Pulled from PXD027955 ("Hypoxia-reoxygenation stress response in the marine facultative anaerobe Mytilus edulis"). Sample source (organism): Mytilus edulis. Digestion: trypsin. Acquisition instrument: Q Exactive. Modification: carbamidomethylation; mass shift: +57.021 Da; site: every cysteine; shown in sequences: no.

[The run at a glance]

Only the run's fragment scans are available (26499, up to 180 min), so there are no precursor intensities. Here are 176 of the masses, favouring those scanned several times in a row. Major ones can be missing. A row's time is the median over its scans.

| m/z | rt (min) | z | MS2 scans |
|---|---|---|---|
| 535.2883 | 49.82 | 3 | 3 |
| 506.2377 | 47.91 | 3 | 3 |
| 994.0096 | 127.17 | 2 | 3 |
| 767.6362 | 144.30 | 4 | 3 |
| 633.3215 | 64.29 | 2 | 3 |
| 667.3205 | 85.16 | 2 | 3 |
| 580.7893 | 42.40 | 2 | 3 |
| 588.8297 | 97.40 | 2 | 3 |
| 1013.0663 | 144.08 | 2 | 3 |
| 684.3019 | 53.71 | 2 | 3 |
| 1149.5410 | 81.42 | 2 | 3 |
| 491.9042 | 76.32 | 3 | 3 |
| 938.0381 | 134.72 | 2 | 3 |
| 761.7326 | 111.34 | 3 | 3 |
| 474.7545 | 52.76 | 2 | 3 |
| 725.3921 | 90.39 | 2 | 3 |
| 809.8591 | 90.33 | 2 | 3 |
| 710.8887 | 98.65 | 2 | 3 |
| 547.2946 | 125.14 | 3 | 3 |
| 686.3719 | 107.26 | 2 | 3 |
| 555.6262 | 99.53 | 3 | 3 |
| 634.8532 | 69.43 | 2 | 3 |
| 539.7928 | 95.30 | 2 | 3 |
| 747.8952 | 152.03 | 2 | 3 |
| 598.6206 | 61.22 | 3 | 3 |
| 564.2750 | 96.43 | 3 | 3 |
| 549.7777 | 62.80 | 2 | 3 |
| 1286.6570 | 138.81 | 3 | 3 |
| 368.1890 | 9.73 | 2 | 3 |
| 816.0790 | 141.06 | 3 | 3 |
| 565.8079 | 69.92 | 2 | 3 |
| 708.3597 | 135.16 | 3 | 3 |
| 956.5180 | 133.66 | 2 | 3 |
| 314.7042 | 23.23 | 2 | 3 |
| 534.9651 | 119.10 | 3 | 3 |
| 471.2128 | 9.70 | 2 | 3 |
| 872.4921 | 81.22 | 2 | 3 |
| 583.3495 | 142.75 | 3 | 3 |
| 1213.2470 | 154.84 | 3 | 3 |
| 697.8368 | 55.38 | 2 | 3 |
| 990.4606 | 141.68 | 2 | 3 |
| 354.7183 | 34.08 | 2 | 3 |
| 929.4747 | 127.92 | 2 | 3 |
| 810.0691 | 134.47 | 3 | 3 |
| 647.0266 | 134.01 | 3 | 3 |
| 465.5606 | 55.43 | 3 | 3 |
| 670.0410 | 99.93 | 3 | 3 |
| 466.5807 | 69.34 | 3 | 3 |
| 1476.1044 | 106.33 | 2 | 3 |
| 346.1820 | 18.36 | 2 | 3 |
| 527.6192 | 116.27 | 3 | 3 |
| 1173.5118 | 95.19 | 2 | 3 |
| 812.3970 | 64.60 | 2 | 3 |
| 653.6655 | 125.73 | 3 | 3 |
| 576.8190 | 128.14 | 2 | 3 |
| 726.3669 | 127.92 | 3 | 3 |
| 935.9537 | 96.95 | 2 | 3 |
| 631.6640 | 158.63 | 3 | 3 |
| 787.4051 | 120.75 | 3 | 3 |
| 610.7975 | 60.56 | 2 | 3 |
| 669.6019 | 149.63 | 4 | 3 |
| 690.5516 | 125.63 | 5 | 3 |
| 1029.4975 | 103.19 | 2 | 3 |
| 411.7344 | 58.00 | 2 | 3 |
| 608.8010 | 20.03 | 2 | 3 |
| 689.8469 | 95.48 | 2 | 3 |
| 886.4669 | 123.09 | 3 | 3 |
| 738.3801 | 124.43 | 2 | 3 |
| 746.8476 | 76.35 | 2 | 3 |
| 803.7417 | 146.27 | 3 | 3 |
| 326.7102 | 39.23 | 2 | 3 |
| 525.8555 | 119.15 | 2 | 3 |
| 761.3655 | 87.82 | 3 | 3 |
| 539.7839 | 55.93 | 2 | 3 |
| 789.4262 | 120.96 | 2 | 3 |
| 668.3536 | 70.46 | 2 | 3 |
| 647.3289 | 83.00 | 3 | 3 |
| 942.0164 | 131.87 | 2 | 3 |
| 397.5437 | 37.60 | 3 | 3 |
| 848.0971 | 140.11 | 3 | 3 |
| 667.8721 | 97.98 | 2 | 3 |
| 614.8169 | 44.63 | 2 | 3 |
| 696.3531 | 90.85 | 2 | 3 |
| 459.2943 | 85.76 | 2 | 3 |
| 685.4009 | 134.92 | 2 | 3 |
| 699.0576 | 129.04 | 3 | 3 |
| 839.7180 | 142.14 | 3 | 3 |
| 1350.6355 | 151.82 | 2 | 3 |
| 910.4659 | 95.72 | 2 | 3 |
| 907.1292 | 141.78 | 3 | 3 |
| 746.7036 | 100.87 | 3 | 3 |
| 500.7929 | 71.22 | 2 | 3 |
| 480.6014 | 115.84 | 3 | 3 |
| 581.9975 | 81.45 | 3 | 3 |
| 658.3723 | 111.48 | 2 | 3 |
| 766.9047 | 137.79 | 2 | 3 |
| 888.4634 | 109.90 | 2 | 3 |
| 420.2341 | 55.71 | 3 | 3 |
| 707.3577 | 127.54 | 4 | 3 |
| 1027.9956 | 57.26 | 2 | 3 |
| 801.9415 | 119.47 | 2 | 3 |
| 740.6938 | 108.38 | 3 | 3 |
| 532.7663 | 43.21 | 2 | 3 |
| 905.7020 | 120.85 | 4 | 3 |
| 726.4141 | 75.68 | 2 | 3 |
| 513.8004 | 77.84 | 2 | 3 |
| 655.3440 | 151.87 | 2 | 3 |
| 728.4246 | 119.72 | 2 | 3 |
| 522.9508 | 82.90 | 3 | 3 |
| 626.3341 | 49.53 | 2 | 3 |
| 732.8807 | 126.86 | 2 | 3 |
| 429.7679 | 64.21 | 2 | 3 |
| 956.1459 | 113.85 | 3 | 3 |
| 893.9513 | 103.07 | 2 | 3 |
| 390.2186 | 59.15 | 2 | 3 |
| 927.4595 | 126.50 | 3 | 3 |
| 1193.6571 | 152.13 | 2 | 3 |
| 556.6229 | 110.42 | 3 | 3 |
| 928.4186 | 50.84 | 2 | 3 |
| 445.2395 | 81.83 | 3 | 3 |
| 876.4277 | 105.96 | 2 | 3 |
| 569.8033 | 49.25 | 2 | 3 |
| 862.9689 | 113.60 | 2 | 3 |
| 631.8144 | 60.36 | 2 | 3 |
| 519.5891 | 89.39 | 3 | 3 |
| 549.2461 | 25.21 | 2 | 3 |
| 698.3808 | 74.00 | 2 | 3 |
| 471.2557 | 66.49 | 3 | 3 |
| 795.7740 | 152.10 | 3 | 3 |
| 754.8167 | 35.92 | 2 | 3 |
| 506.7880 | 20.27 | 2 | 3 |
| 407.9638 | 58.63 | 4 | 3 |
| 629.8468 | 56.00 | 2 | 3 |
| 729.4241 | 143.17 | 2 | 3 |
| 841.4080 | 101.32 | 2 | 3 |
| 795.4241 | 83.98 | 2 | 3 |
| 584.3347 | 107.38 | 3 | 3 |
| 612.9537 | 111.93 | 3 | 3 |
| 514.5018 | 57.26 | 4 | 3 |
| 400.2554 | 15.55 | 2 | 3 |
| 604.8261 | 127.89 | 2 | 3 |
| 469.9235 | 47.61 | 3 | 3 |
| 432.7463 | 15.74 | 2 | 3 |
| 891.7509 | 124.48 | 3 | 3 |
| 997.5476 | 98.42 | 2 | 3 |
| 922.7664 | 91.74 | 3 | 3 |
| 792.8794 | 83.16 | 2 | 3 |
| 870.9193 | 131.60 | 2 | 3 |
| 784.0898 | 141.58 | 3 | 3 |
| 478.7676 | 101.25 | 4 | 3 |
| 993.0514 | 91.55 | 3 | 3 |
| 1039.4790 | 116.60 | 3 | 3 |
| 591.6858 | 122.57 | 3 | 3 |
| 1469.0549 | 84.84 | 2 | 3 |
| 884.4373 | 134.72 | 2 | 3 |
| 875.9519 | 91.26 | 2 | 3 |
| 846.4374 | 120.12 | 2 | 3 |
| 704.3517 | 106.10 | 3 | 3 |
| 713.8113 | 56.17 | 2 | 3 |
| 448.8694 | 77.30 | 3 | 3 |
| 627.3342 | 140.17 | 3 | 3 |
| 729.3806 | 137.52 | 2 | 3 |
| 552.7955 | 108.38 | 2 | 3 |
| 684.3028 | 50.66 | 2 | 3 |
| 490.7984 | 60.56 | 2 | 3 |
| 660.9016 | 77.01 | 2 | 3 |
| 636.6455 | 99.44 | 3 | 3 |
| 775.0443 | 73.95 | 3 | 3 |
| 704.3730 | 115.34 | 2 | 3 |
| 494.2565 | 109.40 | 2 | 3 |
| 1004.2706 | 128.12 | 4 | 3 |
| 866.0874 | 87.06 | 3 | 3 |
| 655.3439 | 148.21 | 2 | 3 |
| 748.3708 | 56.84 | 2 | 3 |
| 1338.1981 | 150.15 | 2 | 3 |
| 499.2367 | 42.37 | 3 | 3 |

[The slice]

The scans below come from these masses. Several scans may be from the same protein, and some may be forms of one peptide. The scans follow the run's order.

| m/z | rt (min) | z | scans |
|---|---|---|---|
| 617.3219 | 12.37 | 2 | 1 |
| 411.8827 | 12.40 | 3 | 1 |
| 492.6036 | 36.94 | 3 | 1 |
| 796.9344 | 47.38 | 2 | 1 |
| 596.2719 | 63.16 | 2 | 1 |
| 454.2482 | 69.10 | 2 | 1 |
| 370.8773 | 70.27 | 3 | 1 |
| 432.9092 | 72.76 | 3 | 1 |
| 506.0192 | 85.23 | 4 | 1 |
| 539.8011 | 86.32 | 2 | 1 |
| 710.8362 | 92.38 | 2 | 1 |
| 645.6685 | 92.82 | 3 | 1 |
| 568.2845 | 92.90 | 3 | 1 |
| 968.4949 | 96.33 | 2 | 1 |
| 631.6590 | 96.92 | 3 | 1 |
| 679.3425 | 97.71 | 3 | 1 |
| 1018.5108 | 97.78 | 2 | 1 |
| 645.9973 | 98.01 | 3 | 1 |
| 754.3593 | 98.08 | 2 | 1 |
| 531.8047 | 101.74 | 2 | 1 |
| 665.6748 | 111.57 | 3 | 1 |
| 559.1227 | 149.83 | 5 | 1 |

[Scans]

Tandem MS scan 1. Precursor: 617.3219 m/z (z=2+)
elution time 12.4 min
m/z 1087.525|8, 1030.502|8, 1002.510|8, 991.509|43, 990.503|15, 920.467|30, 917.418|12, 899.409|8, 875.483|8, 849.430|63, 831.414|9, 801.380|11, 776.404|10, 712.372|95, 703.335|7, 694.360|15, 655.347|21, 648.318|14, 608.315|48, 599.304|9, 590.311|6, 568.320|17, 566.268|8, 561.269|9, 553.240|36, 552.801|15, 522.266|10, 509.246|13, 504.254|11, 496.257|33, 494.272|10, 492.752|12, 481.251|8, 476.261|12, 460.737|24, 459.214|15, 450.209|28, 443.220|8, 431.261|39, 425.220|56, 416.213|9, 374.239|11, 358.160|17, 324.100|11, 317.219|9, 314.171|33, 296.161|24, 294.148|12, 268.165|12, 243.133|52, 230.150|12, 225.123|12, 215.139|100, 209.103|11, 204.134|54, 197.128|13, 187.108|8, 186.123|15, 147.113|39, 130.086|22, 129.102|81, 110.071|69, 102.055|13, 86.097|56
Peak identities: y1 +K 147.113 | y2 +G 204.134 | y3 +L 317.219 | y4 +G 374.239 | y5 +G 431.261 | y6 +H 568.320 | y7 +S 655.347 | y8 +G 712.372 | y9 +H 849.430 | y9++ 425.220 | y10 +A 920.467 | y10++ 460.737 | y11 +A 991.509 | y11++ 496.257 | y12++ +L 552.801 | b2 +EL 243.133 | b3 +A 314.171 | b5 +AH 522.266 | b10 917.418 | b10++ 459.214 | b11 +L 1030.502 | b12 +G 1087.525 | y1-H2O 129.102 | y1-NH3 130.086 | y2-H2O 186.123 | y2-NH3 187.108 | y8-H2O 694.360 | y9-H2O 831.414 | y9-H2O++ 416.213 | b2-H2O 225.123 | b3-H2O 296.161 | b5-H2O 504.254 | b10-H2O 899.409 | b10-H2O++ 450.209 | a1 102.055 | a2 215.139 | a5 494.272 | a11 1002.510 | prec-H2O++ 608.315 | AH internal 209.103 | L/I immonium 86.097 | H immonium 110.071
Top hit: ELAAHGSHGGLGK
Confidence: almost certain
Next best: none

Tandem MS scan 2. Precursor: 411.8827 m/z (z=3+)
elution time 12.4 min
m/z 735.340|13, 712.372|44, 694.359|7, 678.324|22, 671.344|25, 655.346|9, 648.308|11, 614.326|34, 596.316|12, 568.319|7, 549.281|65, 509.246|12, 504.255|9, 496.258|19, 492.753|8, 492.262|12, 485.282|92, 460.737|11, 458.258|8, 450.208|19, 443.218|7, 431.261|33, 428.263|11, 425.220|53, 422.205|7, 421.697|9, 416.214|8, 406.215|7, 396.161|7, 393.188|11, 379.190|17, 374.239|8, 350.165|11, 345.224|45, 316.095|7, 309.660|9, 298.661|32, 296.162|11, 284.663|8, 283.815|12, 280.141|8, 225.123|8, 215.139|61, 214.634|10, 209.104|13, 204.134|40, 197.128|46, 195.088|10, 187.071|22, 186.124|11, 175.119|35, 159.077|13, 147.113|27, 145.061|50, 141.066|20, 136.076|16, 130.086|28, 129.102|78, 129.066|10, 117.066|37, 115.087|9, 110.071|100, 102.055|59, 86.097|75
The same neutral mass as scan 1, at another charge and at about the same time. Shared peaks include scan 1's y4, y5, y6, y7, y8, y9++, y10++ and y11++.
Peak identities: y1 +K 147.113 | y2 +G 204.134 | y4 +GL 374.239 | y5 +G 431.261 | y6 +H 568.319 | y6++ 284.663 | y7 +S 655.346 | y8 +G 712.372 | y9++ +H 425.220 | y10++ +A 460.737 | y11++ +A 496.258 | y1-H2O 129.102 | y1-NH3 130.086 | y2-H2O 186.124 | y8-H2O 694.359 | y9-H2O++ 416.214 | b2-H2O 225.123 | b3-H2O 296.162 | b5-H2O 504.255 | b7-H2O 648.308 | b8-H2O++ 393.188 | b9-H2O++ 421.697 | b10-H2O++ 450.208 | a1 102.055 | a2 215.139 | HG internal 195.088 | AH internal 209.104 | AAH internal 280.141 | L/I immonium 86.097 | H immonium 110.071
Top hit: ELAAHGSHGGLGK
Confidence: almost certain
Next best: none
Further peaks fit a co-eluting peptide: SGEGM(+15.99)GIR (2+), giving b2 145.061 | y1 175.119 | y3 345.224 | y4 492.262 | y5 549.281 | y6 678.324 | y7 735.340

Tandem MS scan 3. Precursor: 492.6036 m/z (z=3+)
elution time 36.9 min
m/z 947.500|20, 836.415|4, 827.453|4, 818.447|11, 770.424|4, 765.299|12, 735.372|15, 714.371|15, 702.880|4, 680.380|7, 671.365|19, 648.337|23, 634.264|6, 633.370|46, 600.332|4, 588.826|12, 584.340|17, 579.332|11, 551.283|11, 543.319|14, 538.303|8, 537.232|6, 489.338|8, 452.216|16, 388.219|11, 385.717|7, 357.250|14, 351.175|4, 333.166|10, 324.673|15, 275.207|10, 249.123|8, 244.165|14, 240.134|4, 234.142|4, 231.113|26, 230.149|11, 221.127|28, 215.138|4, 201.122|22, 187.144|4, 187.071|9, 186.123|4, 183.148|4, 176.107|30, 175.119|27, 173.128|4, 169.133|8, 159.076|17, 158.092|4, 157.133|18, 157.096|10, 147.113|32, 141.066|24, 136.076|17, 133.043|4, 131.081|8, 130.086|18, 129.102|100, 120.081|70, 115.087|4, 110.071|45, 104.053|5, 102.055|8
Peak identities: y1 +K 147.113 | y2 +K 275.207 | y4 +TL 489.338 | y8 947.500 | y9++ +K 538.303 | y10++ +T 588.826 | y12++ +DI 702.880 | b2 +AD 187.071 | y1-H2O 129.102 | y1-NH3 130.086 | a2 159.076 | E immonium 102.055
Top hit: ADITKEEAETLKK
Confidence: almost certain
Next best: none

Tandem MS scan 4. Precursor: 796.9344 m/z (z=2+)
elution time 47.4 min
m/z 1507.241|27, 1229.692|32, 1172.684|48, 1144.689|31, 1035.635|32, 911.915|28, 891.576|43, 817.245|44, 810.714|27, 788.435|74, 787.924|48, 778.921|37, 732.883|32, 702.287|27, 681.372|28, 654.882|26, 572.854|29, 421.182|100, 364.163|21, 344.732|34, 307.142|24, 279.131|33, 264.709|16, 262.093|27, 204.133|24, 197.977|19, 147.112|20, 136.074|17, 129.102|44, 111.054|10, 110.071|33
Peak identities: y1 +K 147.112 | y2 +G 204.133 | y3 +C 364.163 | y4 +G 421.182 | y7 +GSH 702.287 | b8 891.576 | b10 +GS 1035.635 | b11 +H 1172.684 | b12 +G 1229.692 | y1-H2O 129.102 | a11 1144.689 | prec-H2O++ 787.924 | prec-NH3++ 788.435 | H immonium 110.071
Top hit: RPLNIAIIGSHGCGK
Confidence: highly likely
Next best: none

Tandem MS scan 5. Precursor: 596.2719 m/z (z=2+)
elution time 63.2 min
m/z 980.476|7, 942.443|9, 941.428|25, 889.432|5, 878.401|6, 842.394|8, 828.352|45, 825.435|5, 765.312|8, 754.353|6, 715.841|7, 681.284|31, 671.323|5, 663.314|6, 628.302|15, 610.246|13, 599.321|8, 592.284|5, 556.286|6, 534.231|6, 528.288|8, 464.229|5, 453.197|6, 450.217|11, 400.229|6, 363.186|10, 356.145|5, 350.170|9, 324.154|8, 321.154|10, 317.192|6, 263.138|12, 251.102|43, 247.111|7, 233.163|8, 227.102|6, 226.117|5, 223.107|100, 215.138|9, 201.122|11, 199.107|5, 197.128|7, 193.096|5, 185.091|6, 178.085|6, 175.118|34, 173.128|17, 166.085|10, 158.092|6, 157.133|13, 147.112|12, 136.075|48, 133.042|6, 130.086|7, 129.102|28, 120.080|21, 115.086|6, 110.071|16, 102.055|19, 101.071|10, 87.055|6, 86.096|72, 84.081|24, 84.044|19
Peak identities: y1 +K 147.112 | y3 +SE 363.186 | y4 +S 450.217 | y5 +C 610.246 | y6 +A 681.284 | y7 +F 828.352 | y8 +L 941.428 | b2 +SY 251.102 | y1-H2O 129.102 | y1-NH3 130.086 | a2 223.107 | E-H2O immonium 84.044 | K-NH3 immonium 84.081 | L/I immonium 86.096 | E immonium 102.055 | F immonium 120.080 | C(cam) immonium 133.042 | Y immonium 136.075
Top hit: SYLFACSSEK
Confidence: almost certain
Next best: none

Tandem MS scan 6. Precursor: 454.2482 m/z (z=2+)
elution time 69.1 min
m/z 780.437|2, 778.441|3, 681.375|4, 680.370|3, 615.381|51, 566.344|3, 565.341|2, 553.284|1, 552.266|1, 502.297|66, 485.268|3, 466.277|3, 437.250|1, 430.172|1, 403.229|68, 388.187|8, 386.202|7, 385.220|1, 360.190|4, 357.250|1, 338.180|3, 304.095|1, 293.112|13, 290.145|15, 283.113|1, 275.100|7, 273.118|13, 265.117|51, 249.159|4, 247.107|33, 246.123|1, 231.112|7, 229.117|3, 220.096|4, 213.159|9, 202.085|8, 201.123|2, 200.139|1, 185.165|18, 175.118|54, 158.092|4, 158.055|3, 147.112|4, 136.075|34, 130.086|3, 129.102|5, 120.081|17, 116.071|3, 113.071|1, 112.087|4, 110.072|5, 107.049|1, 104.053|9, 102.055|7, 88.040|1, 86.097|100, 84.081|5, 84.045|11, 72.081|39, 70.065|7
Peak identities: y1 +R 175.118 | y2 +D 290.145 | y3 +I 403.229 | y4 +V 502.297 | y5 +L 615.381 | y6 +Y 778.441 | b2 +EY 293.112 | y1-NH3 158.092 | y2-NH3 273.118 | y3-H2O 385.220 | y3-NH3 386.202 | y4-NH3 485.268 | b2-H2O 275.100 | b3-H2O 388.187 | a1 102.055 | a2 265.117 | LV-CO internal 185.165 | ID-CO internal 201.123 | LV internal 213.159 | ID internal 229.117 | V immonium 72.081 | E-H2O immonium 84.045 | L/I immonium 86.097 | D immonium 88.040 | R-NH3 immonium 112.087 | Y immonium 136.075
Top hit: EYLVIDR
Confidence: almost certain
Next best: none

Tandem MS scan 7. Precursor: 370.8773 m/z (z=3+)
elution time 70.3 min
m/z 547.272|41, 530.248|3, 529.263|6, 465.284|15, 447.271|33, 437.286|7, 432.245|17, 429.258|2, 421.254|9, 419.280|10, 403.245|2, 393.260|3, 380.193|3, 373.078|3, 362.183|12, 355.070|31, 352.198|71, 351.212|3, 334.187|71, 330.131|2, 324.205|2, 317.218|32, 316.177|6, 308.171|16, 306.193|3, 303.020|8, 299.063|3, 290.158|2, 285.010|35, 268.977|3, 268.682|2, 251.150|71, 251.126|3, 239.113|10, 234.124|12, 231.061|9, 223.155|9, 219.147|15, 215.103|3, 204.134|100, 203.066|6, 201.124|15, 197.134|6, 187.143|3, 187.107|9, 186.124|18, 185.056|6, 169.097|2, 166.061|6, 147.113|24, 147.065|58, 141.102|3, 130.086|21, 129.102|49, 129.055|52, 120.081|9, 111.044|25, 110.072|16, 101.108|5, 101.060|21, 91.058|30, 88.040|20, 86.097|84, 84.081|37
Peak identities: y1 +K 147.113 | y2 +G 204.134 | y3 +I 317.218 | y4 +D 432.245 | y5 +D 547.272 | b2 +LH 251.150 | b3 +T 352.198 | b4 +I 465.284 | y1-H2O 129.102 | y1-NH3 130.086 | y2-H2O 186.124 | y2-NH3 187.107 | y5-H2O 529.263 | y5-NH3 530.248 | b3-H2O 334.187 | b4-H2O 447.271 | a2 223.155 | a3 324.205 | a4 437.286 | DD-CO internal 203.066 | VD internal 215.103 | DD internal 231.061 | HT internal 239.113 | VDD internal 330.131 | K-NH3 immonium 84.081 | L/I immonium 86.097 | D immonium 88.040 | K immonium 101.108 | H immonium 110.072
Top hit: LHTIVDDIGK
Confidence: almost certain
Next best: none

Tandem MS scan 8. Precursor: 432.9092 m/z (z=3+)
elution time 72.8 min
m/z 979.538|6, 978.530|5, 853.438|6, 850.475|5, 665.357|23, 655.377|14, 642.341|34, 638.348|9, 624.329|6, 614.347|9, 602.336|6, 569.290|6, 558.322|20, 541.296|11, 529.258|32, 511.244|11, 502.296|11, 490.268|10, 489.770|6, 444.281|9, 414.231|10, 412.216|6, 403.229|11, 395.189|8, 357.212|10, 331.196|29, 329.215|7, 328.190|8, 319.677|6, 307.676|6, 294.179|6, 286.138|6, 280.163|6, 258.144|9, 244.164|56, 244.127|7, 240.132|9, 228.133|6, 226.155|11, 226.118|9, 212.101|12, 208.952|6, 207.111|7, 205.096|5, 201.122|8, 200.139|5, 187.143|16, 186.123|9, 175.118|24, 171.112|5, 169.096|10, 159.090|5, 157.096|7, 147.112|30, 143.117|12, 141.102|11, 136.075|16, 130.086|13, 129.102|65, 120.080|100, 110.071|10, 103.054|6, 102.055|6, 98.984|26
Peak identities: y1 +K 147.112 | y2 +P 244.164 | y3 +S 331.196 | y4 +I 444.281 | y5 +N 558.322 | y6 +P 655.377 | y6++ 328.190 | b3 +DGI 286.138 | b4 +K 414.231 | b5 +D 529.258 | b6 +L 642.341 | b8 +PN 853.438 | y1-H2O 129.102 | y1-NH3 130.086 | y2-H2O 226.155 | y3-H2O++ 157.096 | y5-NH3 541.296 | y6-NH3 638.348 | y6-NH3++ 319.677 | b5-H2O 511.244 | b6-H2O 624.329 | a3 258.144 | a6 614.347 | IKD internal 357.212 | PNIS internal 412.216
Top hit: DGIKDLPNISPK
Confidence: almost certain
Next best: none

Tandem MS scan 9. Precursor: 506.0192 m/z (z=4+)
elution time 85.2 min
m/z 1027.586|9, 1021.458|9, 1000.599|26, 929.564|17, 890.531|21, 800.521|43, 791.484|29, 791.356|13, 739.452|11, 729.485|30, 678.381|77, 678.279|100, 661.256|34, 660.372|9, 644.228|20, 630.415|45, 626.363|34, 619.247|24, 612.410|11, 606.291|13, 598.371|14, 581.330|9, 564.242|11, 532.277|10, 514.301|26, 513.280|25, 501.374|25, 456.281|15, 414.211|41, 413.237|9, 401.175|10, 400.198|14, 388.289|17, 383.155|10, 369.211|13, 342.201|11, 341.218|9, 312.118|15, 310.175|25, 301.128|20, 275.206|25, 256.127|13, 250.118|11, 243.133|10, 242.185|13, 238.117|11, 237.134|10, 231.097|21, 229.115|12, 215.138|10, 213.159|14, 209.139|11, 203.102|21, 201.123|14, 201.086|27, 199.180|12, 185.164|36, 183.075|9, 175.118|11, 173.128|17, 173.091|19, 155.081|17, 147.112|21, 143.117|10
Peak identities: y1 +K 147.112 | y2 +K 275.206 | y3 +L 388.289 | y4 +L 501.374 | y5 +E 630.415 | y6 +V 729.485 | y7 +A 800.521 | y8 +E 929.564 | y9 +A 1000.599 | b5 678.279 | b8 +ITE 1021.458 | y5-H2O 612.410 | y8-H2O++ 456.281 | b5-NH3 661.256 | a2 250.118 | VEL internal 342.201 | RED internal 401.175 | AVEL internal 413.237 | YRED internal 564.242
Top hit: NYREDITEAEAVELLKK
Confidence: almost certain
Next best: none

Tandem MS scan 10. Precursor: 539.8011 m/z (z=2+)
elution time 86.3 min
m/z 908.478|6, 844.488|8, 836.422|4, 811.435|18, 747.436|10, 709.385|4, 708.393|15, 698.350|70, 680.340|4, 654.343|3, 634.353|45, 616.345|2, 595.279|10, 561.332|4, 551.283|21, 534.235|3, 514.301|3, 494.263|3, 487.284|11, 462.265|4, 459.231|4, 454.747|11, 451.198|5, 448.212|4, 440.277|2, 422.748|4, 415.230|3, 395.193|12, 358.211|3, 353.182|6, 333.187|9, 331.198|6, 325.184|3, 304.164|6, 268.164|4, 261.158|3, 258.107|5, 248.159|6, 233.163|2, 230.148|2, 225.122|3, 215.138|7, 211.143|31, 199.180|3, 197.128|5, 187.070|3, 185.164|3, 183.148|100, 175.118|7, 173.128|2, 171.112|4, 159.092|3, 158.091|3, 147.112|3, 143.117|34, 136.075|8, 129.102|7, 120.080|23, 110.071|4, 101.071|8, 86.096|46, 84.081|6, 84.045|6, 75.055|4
Peak identities: y1 +K 147.112 | y2 +T 248.159 | y3 +M(+15.99) 395.193 | y4 +V 494.263 | y5 +G 551.283 | y6 +F 698.350 | y7 +I 811.435 | y8 +P 908.478 | y8++ 454.747 | b2 +GI 171.112 | b3 +P 268.164 | y1-H2O 129.102 | y2-H2O 230.148 | y3-CH4SO 331.198 | y5-CH4SO 487.284 | y6-CH4SO 634.353 | y6-H2O 680.340 | y7-CH4SO 747.436 | y8-CH4SO 844.488 | y8-CH4SO++ 422.748 | a2 143.117 | FGV internal 304.164 | PIF internal 358.211 | PIFG internal 415.230 | FGVM(+15.99) internal 451.198 | PIFGV internal 514.301 | K-NH3 immonium 84.081 | L/I immonium 86.096 | F immonium 120.080
Top hit: GIPIFGVM(+15.99)TK
Confidence: almost certain
Next best: none

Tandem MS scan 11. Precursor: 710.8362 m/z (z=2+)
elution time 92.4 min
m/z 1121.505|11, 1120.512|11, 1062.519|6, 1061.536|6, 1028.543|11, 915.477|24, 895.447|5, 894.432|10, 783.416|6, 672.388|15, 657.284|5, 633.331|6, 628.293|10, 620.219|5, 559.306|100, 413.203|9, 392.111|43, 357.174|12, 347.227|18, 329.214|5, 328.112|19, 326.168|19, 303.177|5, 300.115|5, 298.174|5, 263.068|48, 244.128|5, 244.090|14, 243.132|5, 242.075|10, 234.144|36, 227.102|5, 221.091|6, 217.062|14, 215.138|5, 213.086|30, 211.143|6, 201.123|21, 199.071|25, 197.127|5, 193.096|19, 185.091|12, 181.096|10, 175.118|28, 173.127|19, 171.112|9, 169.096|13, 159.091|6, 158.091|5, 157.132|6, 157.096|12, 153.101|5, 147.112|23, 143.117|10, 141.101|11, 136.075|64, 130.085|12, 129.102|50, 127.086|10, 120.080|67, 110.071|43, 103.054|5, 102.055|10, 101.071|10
Peak identities: y1 +K 147.112 | y2 +S 234.144 | y3 +I 347.227 | y5 +PD 559.306 | y6 +L 672.388 | y8 +DQ 915.477 | b2 +M(+15.99)D 263.068 | b3 +E 392.111 | b5 +LD 620.219 | y1-H2O 129.102 | y1-NH3 130.085 | y3-H2O 329.214 | y7-NH3 783.416 | b2-CH4SO 199.071 | b3-CH4SO 328.112 | LPD internal 326.168 | LDQ internal 357.174 | PDIS internal 413.203 | Q immonium 101.071 | E immonium 102.055
Top hit: M(+15.99)DELDQLPDISK as its M+1 isotope
Confidence: almost certain
Next best: none

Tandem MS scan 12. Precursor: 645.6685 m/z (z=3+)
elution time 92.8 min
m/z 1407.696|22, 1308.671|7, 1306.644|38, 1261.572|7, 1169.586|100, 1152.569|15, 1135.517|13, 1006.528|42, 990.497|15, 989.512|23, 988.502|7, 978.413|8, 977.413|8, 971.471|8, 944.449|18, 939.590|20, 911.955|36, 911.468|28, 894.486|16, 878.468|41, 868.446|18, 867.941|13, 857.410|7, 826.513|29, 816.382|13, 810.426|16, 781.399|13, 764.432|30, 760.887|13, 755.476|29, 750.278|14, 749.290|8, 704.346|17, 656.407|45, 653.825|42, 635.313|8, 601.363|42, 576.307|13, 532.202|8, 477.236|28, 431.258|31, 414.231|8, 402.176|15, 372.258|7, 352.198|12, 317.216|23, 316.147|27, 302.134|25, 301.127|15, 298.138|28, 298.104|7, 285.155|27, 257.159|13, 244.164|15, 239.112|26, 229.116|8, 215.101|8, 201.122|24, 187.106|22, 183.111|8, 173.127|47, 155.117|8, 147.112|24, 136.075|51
Peak identities: y1 +K 147.112 | y3 +GL 317.216 | y4 +N 431.258 | y6 +GL 601.363 | y7 +Y 764.432 | y8 +N 878.468 | y9 +Q 1006.528 | y10 +Y 1169.586 | y11 +H 1306.644 | y11++ 653.825 | y12 +T 1407.696 | y12++ 704.346 | y13++ +L 760.887 | y14++ +V 810.426 | y15++ +D 867.941 | b2 +LS 201.122 | b3 +D 316.147 | y4-NH3 414.231 | y10-NH3 1152.569 | b2-H2O 183.111 | b3-H2O 298.138 | a2 173.127 | DV-CO internal 187.106 | DV internal 215.101 | TH internal 239.112 | GLN internal 285.155 | HY internal 301.127 | SDV internal 302.134 | LTH internal 352.198 | THY internal 402.176 | Y immonium 136.075 | y15++ isotope 868.446
Top hit: LSDVLTHYQNYGLNGLK
Confidence: almost certain
Next best: none

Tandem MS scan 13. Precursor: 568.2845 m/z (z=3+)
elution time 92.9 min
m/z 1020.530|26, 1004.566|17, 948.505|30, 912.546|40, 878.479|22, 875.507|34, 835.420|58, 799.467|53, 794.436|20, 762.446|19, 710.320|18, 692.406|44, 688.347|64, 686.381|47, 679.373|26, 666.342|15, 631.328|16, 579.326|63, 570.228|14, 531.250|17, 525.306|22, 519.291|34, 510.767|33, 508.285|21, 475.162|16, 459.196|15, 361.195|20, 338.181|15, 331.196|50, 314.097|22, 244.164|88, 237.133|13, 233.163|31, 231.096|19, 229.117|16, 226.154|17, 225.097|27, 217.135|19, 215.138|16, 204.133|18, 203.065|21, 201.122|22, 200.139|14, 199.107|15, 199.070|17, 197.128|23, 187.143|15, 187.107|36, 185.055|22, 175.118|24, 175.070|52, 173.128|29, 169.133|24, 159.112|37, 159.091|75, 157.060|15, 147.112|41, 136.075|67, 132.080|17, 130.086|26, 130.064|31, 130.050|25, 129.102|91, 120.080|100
Peak identities: nothing assigned
Top hit: no reliable match

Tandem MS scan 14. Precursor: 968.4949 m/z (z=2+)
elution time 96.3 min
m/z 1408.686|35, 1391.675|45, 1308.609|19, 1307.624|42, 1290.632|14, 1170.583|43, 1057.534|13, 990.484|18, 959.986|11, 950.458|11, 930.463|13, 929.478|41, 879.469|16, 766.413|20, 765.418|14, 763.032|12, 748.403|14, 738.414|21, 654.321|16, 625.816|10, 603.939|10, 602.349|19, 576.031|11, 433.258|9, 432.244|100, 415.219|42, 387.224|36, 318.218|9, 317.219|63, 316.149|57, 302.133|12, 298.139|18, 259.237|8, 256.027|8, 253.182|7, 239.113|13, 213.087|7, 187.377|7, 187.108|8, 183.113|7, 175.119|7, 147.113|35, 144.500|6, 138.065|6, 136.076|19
Relative to scan 12, this peptide measures about 0.99 Da heavier. Shared peaks include that scan's b3, y1 and y3. Shifted by that mass: that scan's y4 to 432.244, y6 to 602.349, y7 to 765.418, y8 to 879.469, y10 to 1170.583.
Peak identities: y1 +K 147.113 | y3 +GL 317.219 | y4 +N(+0.98) 432.244 | y6 +GL 602.349 | y7 +Y 765.418 | y8 +N 879.469 | y10 +YQ 1170.583 | y11 +H 1307.624 | y11++ 654.321 | y12 +T 1408.686 | b3 +LSD 316.149 | b4 +V 415.219 | b7 +LTH 766.413 | b8 +Y 929.478 | b9 +Q 1057.534 | b12 +NYG 1391.675 | y9-NH3 990.484 | y11-NH3 1290.632 | b2-H2O 183.113 | b3-H2O 298.139 | b7-H2O 748.403 | a4 387.224 | a7 738.414 | prec-NH3++ 959.986 | TH internal 239.113 | SDV internal 302.133 | Y immonium 136.076
Top hit: LSDVLTHYQNYGLN(+0.98)GLK
Confidence: almost certain
Next best: none

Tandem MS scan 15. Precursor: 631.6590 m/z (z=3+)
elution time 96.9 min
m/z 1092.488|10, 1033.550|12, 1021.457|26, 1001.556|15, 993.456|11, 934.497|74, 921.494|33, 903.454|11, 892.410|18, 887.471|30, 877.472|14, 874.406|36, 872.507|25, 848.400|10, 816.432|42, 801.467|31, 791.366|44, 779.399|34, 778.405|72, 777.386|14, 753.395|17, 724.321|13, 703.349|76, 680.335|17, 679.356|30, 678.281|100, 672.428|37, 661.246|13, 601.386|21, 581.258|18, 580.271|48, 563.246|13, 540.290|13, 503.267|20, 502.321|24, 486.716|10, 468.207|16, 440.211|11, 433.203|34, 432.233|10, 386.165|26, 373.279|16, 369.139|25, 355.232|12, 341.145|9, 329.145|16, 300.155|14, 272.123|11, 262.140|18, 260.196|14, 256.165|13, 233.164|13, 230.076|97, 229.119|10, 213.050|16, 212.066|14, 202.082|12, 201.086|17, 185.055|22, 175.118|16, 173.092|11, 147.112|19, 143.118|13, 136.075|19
Against scan 9, the neutral mass is about 128.09 Da lighter. Shared peaks include scan 9's b5, b8 and y1. Moved by the same mass: scan 9's y3 to 260.196 (y2 here), y4 to 373.279 (y3 here), y5 to 502.321 (y4 here), y6 to 601.386 (y5 here), y7 to 672.428 (y6 here).
Peak identities: y1 +K 147.112 | y2 +L 260.196 | y3 +L 373.279 | y4 +E 502.321 | y5 +V 601.386 | y6 +A 672.428 | y7 +E 801.467 | y8 +A 872.507 | y9 +E 1001.556 | b4 563.246 | b5 +D 678.281 | b6 +I 791.366 | b7 +T 892.410 | b8 +E 1021.457 | b9 +A 1092.488 | b5-NH3 661.246 | b7-H2O 874.406 | a8 993.456 | AEA internal 272.123 | EAV internal 300.155 | Y immonium 136.075
Top hit: NYREDITEAEAVELLK
Confidence: almost certain
Next best: none

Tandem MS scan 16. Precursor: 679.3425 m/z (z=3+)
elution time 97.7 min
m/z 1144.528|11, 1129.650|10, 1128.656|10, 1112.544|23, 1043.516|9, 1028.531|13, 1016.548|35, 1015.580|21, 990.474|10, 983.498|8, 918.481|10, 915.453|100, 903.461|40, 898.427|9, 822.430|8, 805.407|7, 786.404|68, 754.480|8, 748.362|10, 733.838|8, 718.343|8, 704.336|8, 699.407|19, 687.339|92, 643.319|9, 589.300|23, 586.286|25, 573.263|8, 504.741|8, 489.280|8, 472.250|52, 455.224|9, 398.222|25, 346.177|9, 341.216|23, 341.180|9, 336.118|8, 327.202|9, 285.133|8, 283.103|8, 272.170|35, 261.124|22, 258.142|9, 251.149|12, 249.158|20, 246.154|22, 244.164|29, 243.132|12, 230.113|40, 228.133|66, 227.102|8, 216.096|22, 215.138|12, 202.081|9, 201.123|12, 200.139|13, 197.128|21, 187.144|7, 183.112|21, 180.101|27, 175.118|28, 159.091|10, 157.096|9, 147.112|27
Peak identities: y1 +R 175.118 | y2 +A 246.154 | y4 +PE 472.250 | y5 +N 586.286 | y6 +T 687.339 | y7 +V 786.404 | y8 +E 915.453 | y9 +L 1028.531 | b2 +LM(+15.99) 261.124 | b5 +TQV 589.300 | y4-NH3 455.224 | y5-NH3++ 285.133 | y8-NH3 898.427 | b2-CH4SO 197.128 | b9-H2O 990.474
Top hit: LM(+15.99)TQVFSNALEVTNPEAR
Confidence: almost certain
Next best: none

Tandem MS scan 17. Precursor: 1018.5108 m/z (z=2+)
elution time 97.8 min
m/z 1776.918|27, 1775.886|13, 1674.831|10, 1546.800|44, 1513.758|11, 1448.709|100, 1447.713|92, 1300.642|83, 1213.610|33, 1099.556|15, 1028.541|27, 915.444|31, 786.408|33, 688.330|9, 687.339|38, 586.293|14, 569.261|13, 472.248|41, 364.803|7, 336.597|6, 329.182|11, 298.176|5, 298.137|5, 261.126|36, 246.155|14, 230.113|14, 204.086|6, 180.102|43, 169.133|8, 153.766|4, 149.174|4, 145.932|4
The same neutral mass as scan 16, in a different charge state and at about the same time. Recurring here: scan 16's b2, y2, y4, y5, y6, y7, y8 and y9.
Peak identities: y2 +AR 246.155 | y4 +PE 472.248 | y5 +N 586.293 | y6 +T 687.339 | y7 +V 786.408 | y8 +E 915.444 | y9 +L 1028.541 | y11 +NA 1213.610 | y12 +S 1300.642 | y13 +F 1447.713 | y15 +QV 1674.831 | y16 +T 1775.886 | b2 +LM(+15.99) 261.126 | y5-NH3 569.261 | b3-CH4SO 298.176 | TQ internal 230.113 | PEA internal 298.137 | TQV internal 329.182 | y13 isotope 1448.709
Top hit: LM(+15.99)TQVFSNALEVTNPEAR
Confidence: almost certain
Next best: none

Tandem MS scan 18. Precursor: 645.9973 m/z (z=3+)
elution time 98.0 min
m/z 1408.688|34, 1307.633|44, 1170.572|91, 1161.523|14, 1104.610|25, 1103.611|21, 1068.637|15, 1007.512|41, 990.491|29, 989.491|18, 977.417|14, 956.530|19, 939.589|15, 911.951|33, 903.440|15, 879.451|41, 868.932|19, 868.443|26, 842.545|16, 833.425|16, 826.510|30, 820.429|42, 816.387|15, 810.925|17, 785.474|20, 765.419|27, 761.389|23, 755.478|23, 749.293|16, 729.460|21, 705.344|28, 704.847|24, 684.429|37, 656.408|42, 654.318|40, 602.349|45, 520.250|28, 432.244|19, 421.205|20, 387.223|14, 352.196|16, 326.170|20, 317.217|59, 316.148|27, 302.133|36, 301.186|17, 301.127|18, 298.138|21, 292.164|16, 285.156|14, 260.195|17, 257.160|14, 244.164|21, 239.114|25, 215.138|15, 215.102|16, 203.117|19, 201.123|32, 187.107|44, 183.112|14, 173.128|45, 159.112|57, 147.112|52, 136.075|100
The same neutral mass as scan 14, at another charge, but 2 min later. Recurring here: that scan's y4, y6, y7, y8, y10, y11, y11++ and y12.
Peak identities: y1 +K 147.112 | y2 +L 260.195 | y3 +G 317.217 | y3++ 159.112 | y4 +N(+0.98) 432.244 | y6 +GL 602.349 | y7 +Y 765.419 | y8 +N 879.451 | y9 +Q 1007.512 | y10 +Y 1170.572 | y11 +H 1307.633 | y11++ 654.318 | y12 +T 1408.688 | y12++ 704.847 | y13++ +L 761.389 | y14++ +V 810.925 | y15++ +D 868.443 | y16++ +S 911.951 | b2 +LS 201.123 | b3 +D 316.148 | y9-NH3 990.491 | y16-NH3++ 903.440 | b2-H2O 183.112 | b3-H2O 298.138 | a2 173.128 | DV-CO internal 187.107 | DV internal 215.102 | LT internal 215.138 | TH internal 239.114 | HY internal 301.127 | SDV internal 302.133 | LTH internal 352.196 | Y immonium 136.075 | y12++ isotope 705.344
Top hit: LSDVLTHYQNYGLN(+0.98)GLK
Confidence: almost certain
Next best: none

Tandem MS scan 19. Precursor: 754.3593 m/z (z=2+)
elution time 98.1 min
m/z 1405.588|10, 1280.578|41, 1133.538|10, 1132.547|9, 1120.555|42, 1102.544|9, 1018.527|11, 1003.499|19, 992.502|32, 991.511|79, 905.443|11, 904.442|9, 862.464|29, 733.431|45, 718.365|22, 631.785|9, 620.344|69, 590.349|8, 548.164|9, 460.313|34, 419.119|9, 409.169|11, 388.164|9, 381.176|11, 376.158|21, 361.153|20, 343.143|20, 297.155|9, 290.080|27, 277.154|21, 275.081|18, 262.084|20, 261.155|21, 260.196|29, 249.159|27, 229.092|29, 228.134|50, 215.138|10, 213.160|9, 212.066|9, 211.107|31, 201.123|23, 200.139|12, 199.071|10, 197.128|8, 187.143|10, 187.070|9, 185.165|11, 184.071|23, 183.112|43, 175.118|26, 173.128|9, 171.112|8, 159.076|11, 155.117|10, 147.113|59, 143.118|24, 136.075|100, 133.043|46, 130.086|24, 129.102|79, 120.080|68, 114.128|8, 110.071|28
Peak identities: y1 +K 147.113 | y2 +L 260.196 | y4 +SI 460.313 | y5 +C 620.344 | y6 +I 733.431 | y7 +E 862.464 | y8 +E 991.511 | y9 +E 1120.555 | y10 +C 1280.578 | b2 +LN 228.134 | b3 +C 388.164 | y1-H2O 129.102 | y1-NH3 130.086 | y9-H2O 1102.544 | y10-H2O++ 631.785 | b2-NH3 211.107 | a2 200.139 | ICS-H2O internal 343.143 | ICS internal 361.153 | CEEE internal 548.164 | C(cam) immonium 133.043
Top hit: LNCEEEICSILK
Confidence: almost certain
Next best: none

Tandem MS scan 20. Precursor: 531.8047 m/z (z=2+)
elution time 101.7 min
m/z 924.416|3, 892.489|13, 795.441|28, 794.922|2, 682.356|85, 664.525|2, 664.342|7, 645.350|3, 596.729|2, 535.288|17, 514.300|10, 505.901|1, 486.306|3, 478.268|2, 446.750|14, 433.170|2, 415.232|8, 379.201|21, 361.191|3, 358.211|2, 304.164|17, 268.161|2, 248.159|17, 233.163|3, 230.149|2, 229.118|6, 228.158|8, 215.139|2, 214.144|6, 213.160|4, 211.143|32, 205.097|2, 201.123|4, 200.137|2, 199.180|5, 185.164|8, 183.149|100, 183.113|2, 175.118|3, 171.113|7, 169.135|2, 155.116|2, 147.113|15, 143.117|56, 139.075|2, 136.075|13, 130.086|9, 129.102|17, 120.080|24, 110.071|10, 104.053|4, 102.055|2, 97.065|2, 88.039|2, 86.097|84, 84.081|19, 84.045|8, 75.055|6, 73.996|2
Compared with scan 10, this peptide measures about 15.99 Da lighter. Shared peaks include scan 10's b2, b3, y1 and y2. Moved by the same mass: scan 10's y3 to 379.201, y4 to 478.268, y5 to 535.288, y6 to 682.356, y7 to 795.441.
Peak identities: y1 +K 147.113 | y2 +T 248.159 | y3 +M 379.201 | y4 +V 478.268 | y5 +G 535.288 | y6 +F 682.356 | y7 +I 795.441 | y8 +P 892.489 | y8++ 446.750 | b2 +GI 171.113 | b3 +P 268.161 | y1-H2O 129.102 | y1-NH3 130.086 | y2-H2O 230.149 | y3-H2O 361.191 | y6-H2O 664.342 | a2 143.117 | IP-CO internal 183.149 | FG internal 205.097 | IP internal 211.143 | FGV internal 304.164 | PIF internal 358.211 | PIFG internal 415.232 | PIFGV internal 514.300 | K-NH3 immonium 84.081 | L/I immonium 86.097 | M immonium 104.053 | F immonium 120.080
Top hit: GIPIFGVMTK
Confidence: almost certain
Next best: none

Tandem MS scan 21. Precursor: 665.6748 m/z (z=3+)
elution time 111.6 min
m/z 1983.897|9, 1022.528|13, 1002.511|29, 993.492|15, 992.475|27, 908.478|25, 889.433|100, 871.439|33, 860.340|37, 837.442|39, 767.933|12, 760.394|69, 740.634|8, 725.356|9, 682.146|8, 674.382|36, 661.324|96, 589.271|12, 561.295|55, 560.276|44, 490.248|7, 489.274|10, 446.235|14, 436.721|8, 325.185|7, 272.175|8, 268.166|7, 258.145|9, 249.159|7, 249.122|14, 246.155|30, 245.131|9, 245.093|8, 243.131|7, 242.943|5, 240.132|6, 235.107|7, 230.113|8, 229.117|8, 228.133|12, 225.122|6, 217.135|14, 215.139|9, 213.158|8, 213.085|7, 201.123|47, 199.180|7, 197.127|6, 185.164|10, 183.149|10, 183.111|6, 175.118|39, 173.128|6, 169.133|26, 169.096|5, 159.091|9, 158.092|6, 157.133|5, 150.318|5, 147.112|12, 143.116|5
Peak identities: y1 +R 175.118 | y2 +A 246.155 | y4 +AE 446.235 | y5 +N 560.276 | y6 +T 661.324 | y7 +V 760.394 | y8 +E 889.433 | y9 +L 1002.511 | b2 +LM 245.131 | b9 992.475 | y1-NH3 158.092 | a2 217.135 | VT-CO internal 173.128 | VT-H2O internal 183.111 | VT internal 201.123 | LE-CO internal 215.139 | LE-H2O internal 225.122 | QV internal 228.133 | EV internal 229.117 | TQ internal 230.113 | FS internal 235.107 | LE internal 243.131
Top hit: LMTQVFSNALEVTNAEAR as its M+1 isotope
Confidence: almost certain
Next best: none

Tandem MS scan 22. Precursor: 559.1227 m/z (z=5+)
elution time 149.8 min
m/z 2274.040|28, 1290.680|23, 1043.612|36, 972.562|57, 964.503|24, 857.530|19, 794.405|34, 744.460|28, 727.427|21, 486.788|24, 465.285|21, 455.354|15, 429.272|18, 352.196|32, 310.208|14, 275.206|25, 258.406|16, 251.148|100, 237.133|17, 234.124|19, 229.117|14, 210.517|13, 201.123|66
Compared with scan 7, this peptide measures about 1680.97 Da heavier. Recurring here: that scan's b2, b3 and b4.
Peak identities: y2 +KK 275.206 | y6 744.460 | y7 +L 857.530 | y7++ 429.272 | y8 +D 972.562 | y8++ 486.788 | y9 +A 1043.612 | b2 +LH 251.148 | b3 +T 352.196 | b4 +I 465.285 | b7 +VDD 794.405 | b9 +IG 964.503 | y6-NH3 727.427 | DI-CO internal 201.123 | DI internal 229.117
Top hit: LHTIVDDIGKLTLTEVADLNELLKK
Confidence: highly likely
Next best: none

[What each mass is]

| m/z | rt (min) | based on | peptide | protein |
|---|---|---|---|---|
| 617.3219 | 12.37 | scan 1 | ELAAHGSHGGLGK | Uncharacterized protein (A0A8S3U979) |
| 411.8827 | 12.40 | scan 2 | ELAAHGSHGGLGK | Uncharacterized protein (A0A8S3U979) |
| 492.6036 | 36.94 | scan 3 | ADITKEEAETLKK | Large ribosomal subunit protein bL12m (A0A8S3SKF7) |
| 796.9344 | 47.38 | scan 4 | RPLNIAIIGSHGCGK | Uncharacterized protein (A0A8S3U979) |
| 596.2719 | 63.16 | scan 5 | SYLFACSSEK | SH3BP2 (A0A8S3V4Z8) |
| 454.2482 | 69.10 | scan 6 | EYLVIDR | Uncharacterized protein (A0A8S3U979) |
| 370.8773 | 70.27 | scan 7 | LHTIVDDIGK | Large ribosomal subunit protein bL12m (A0A8S3SKF7) |
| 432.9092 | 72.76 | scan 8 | DGIKDLPNISPK | Proteasome subunit beta (A0A8S3UC60) |
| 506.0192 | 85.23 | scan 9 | NYREDITEAEAVELLKK | Proteasome subunit beta (A0A8S3UC60) |
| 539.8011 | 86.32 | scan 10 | GIPIFGVM(+15.99)TK | Uncharacterized protein (A0A8S3U979) |
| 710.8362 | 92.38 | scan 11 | M(+15.99)DELDQLPDISK as its M+1 isotope | SH3BP2 (A0A8S3V4Z8) |
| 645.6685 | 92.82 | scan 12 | LSDVLTHYQNYGLNGLK | Uncharacterized protein (A0A8S3U979) |
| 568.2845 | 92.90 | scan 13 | not assigned | - |
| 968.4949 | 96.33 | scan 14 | LSDVLTHYQNYGLN(+0.98)GLK | Uncharacterized protein (A0A8S3U979) |
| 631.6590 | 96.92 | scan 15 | NYREDITEAEAVELLK | Proteasome subunit beta (A0A8S3UC60) |
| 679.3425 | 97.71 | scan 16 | LM(+15.99)TQVFSNALEVTNPEAR | a variant or close relative of Uncharacterized protein (A0A8S3U979) |
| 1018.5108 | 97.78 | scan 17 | LM(+15.99)TQVFSNALEVTNPEAR | a variant or close relative of Uncharacterized protein (A0A8S3U979) |
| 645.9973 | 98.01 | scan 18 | LSDVLTHYQNYGLN(+0.98)GLK | Uncharacterized protein (A0A8S3U979) |
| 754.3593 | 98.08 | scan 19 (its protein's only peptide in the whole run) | LNCEEEICSILK | PNKP (A0A8S3SZG6) (rests on one peptide) |
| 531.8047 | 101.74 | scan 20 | GIPIFGVMTK | Uncharacterized protein (A0A8S3U979) |
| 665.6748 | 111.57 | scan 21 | LMTQVFSNALEVTNAEAR as its M+1 isotope | Uncharacterized protein (A0A8S3U979) |
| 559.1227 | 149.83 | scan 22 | LHTIVDDIGKLTLTEVADLNELLKK | Large ribosomal subunit protein bL12m (A0A8S3SKF7) |

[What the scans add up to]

- Scans 1, 2, 4, 6, 10, 12, 14, 16, 17, 18, 20 and 21: 7 peptides of Uncharacterized protein (MEDL_54543, A0A8S3U979) or of its close relatives.
- Scans 3, 7 and 22: 3 peptides of Large ribosomal subunit protein bL12m (MEDL_32114, A0A8S3SKF7). These scans cover residues 57-81 and 161-173 of its 185 residues.
- Scans 5 and 11: 2 peptides of SH3BP2 (MEDL_64307, A0A8S3V4Z8). These scans cover residues 107-116 and 247-258 of its 429 residues.
- Scans 8, 9 and 15: 3 peptides of Proteasome subunit beta (MEDL_53670, A0A8S3UC60). These scans cover residues 146-162 and 186-197 of its 201 residues.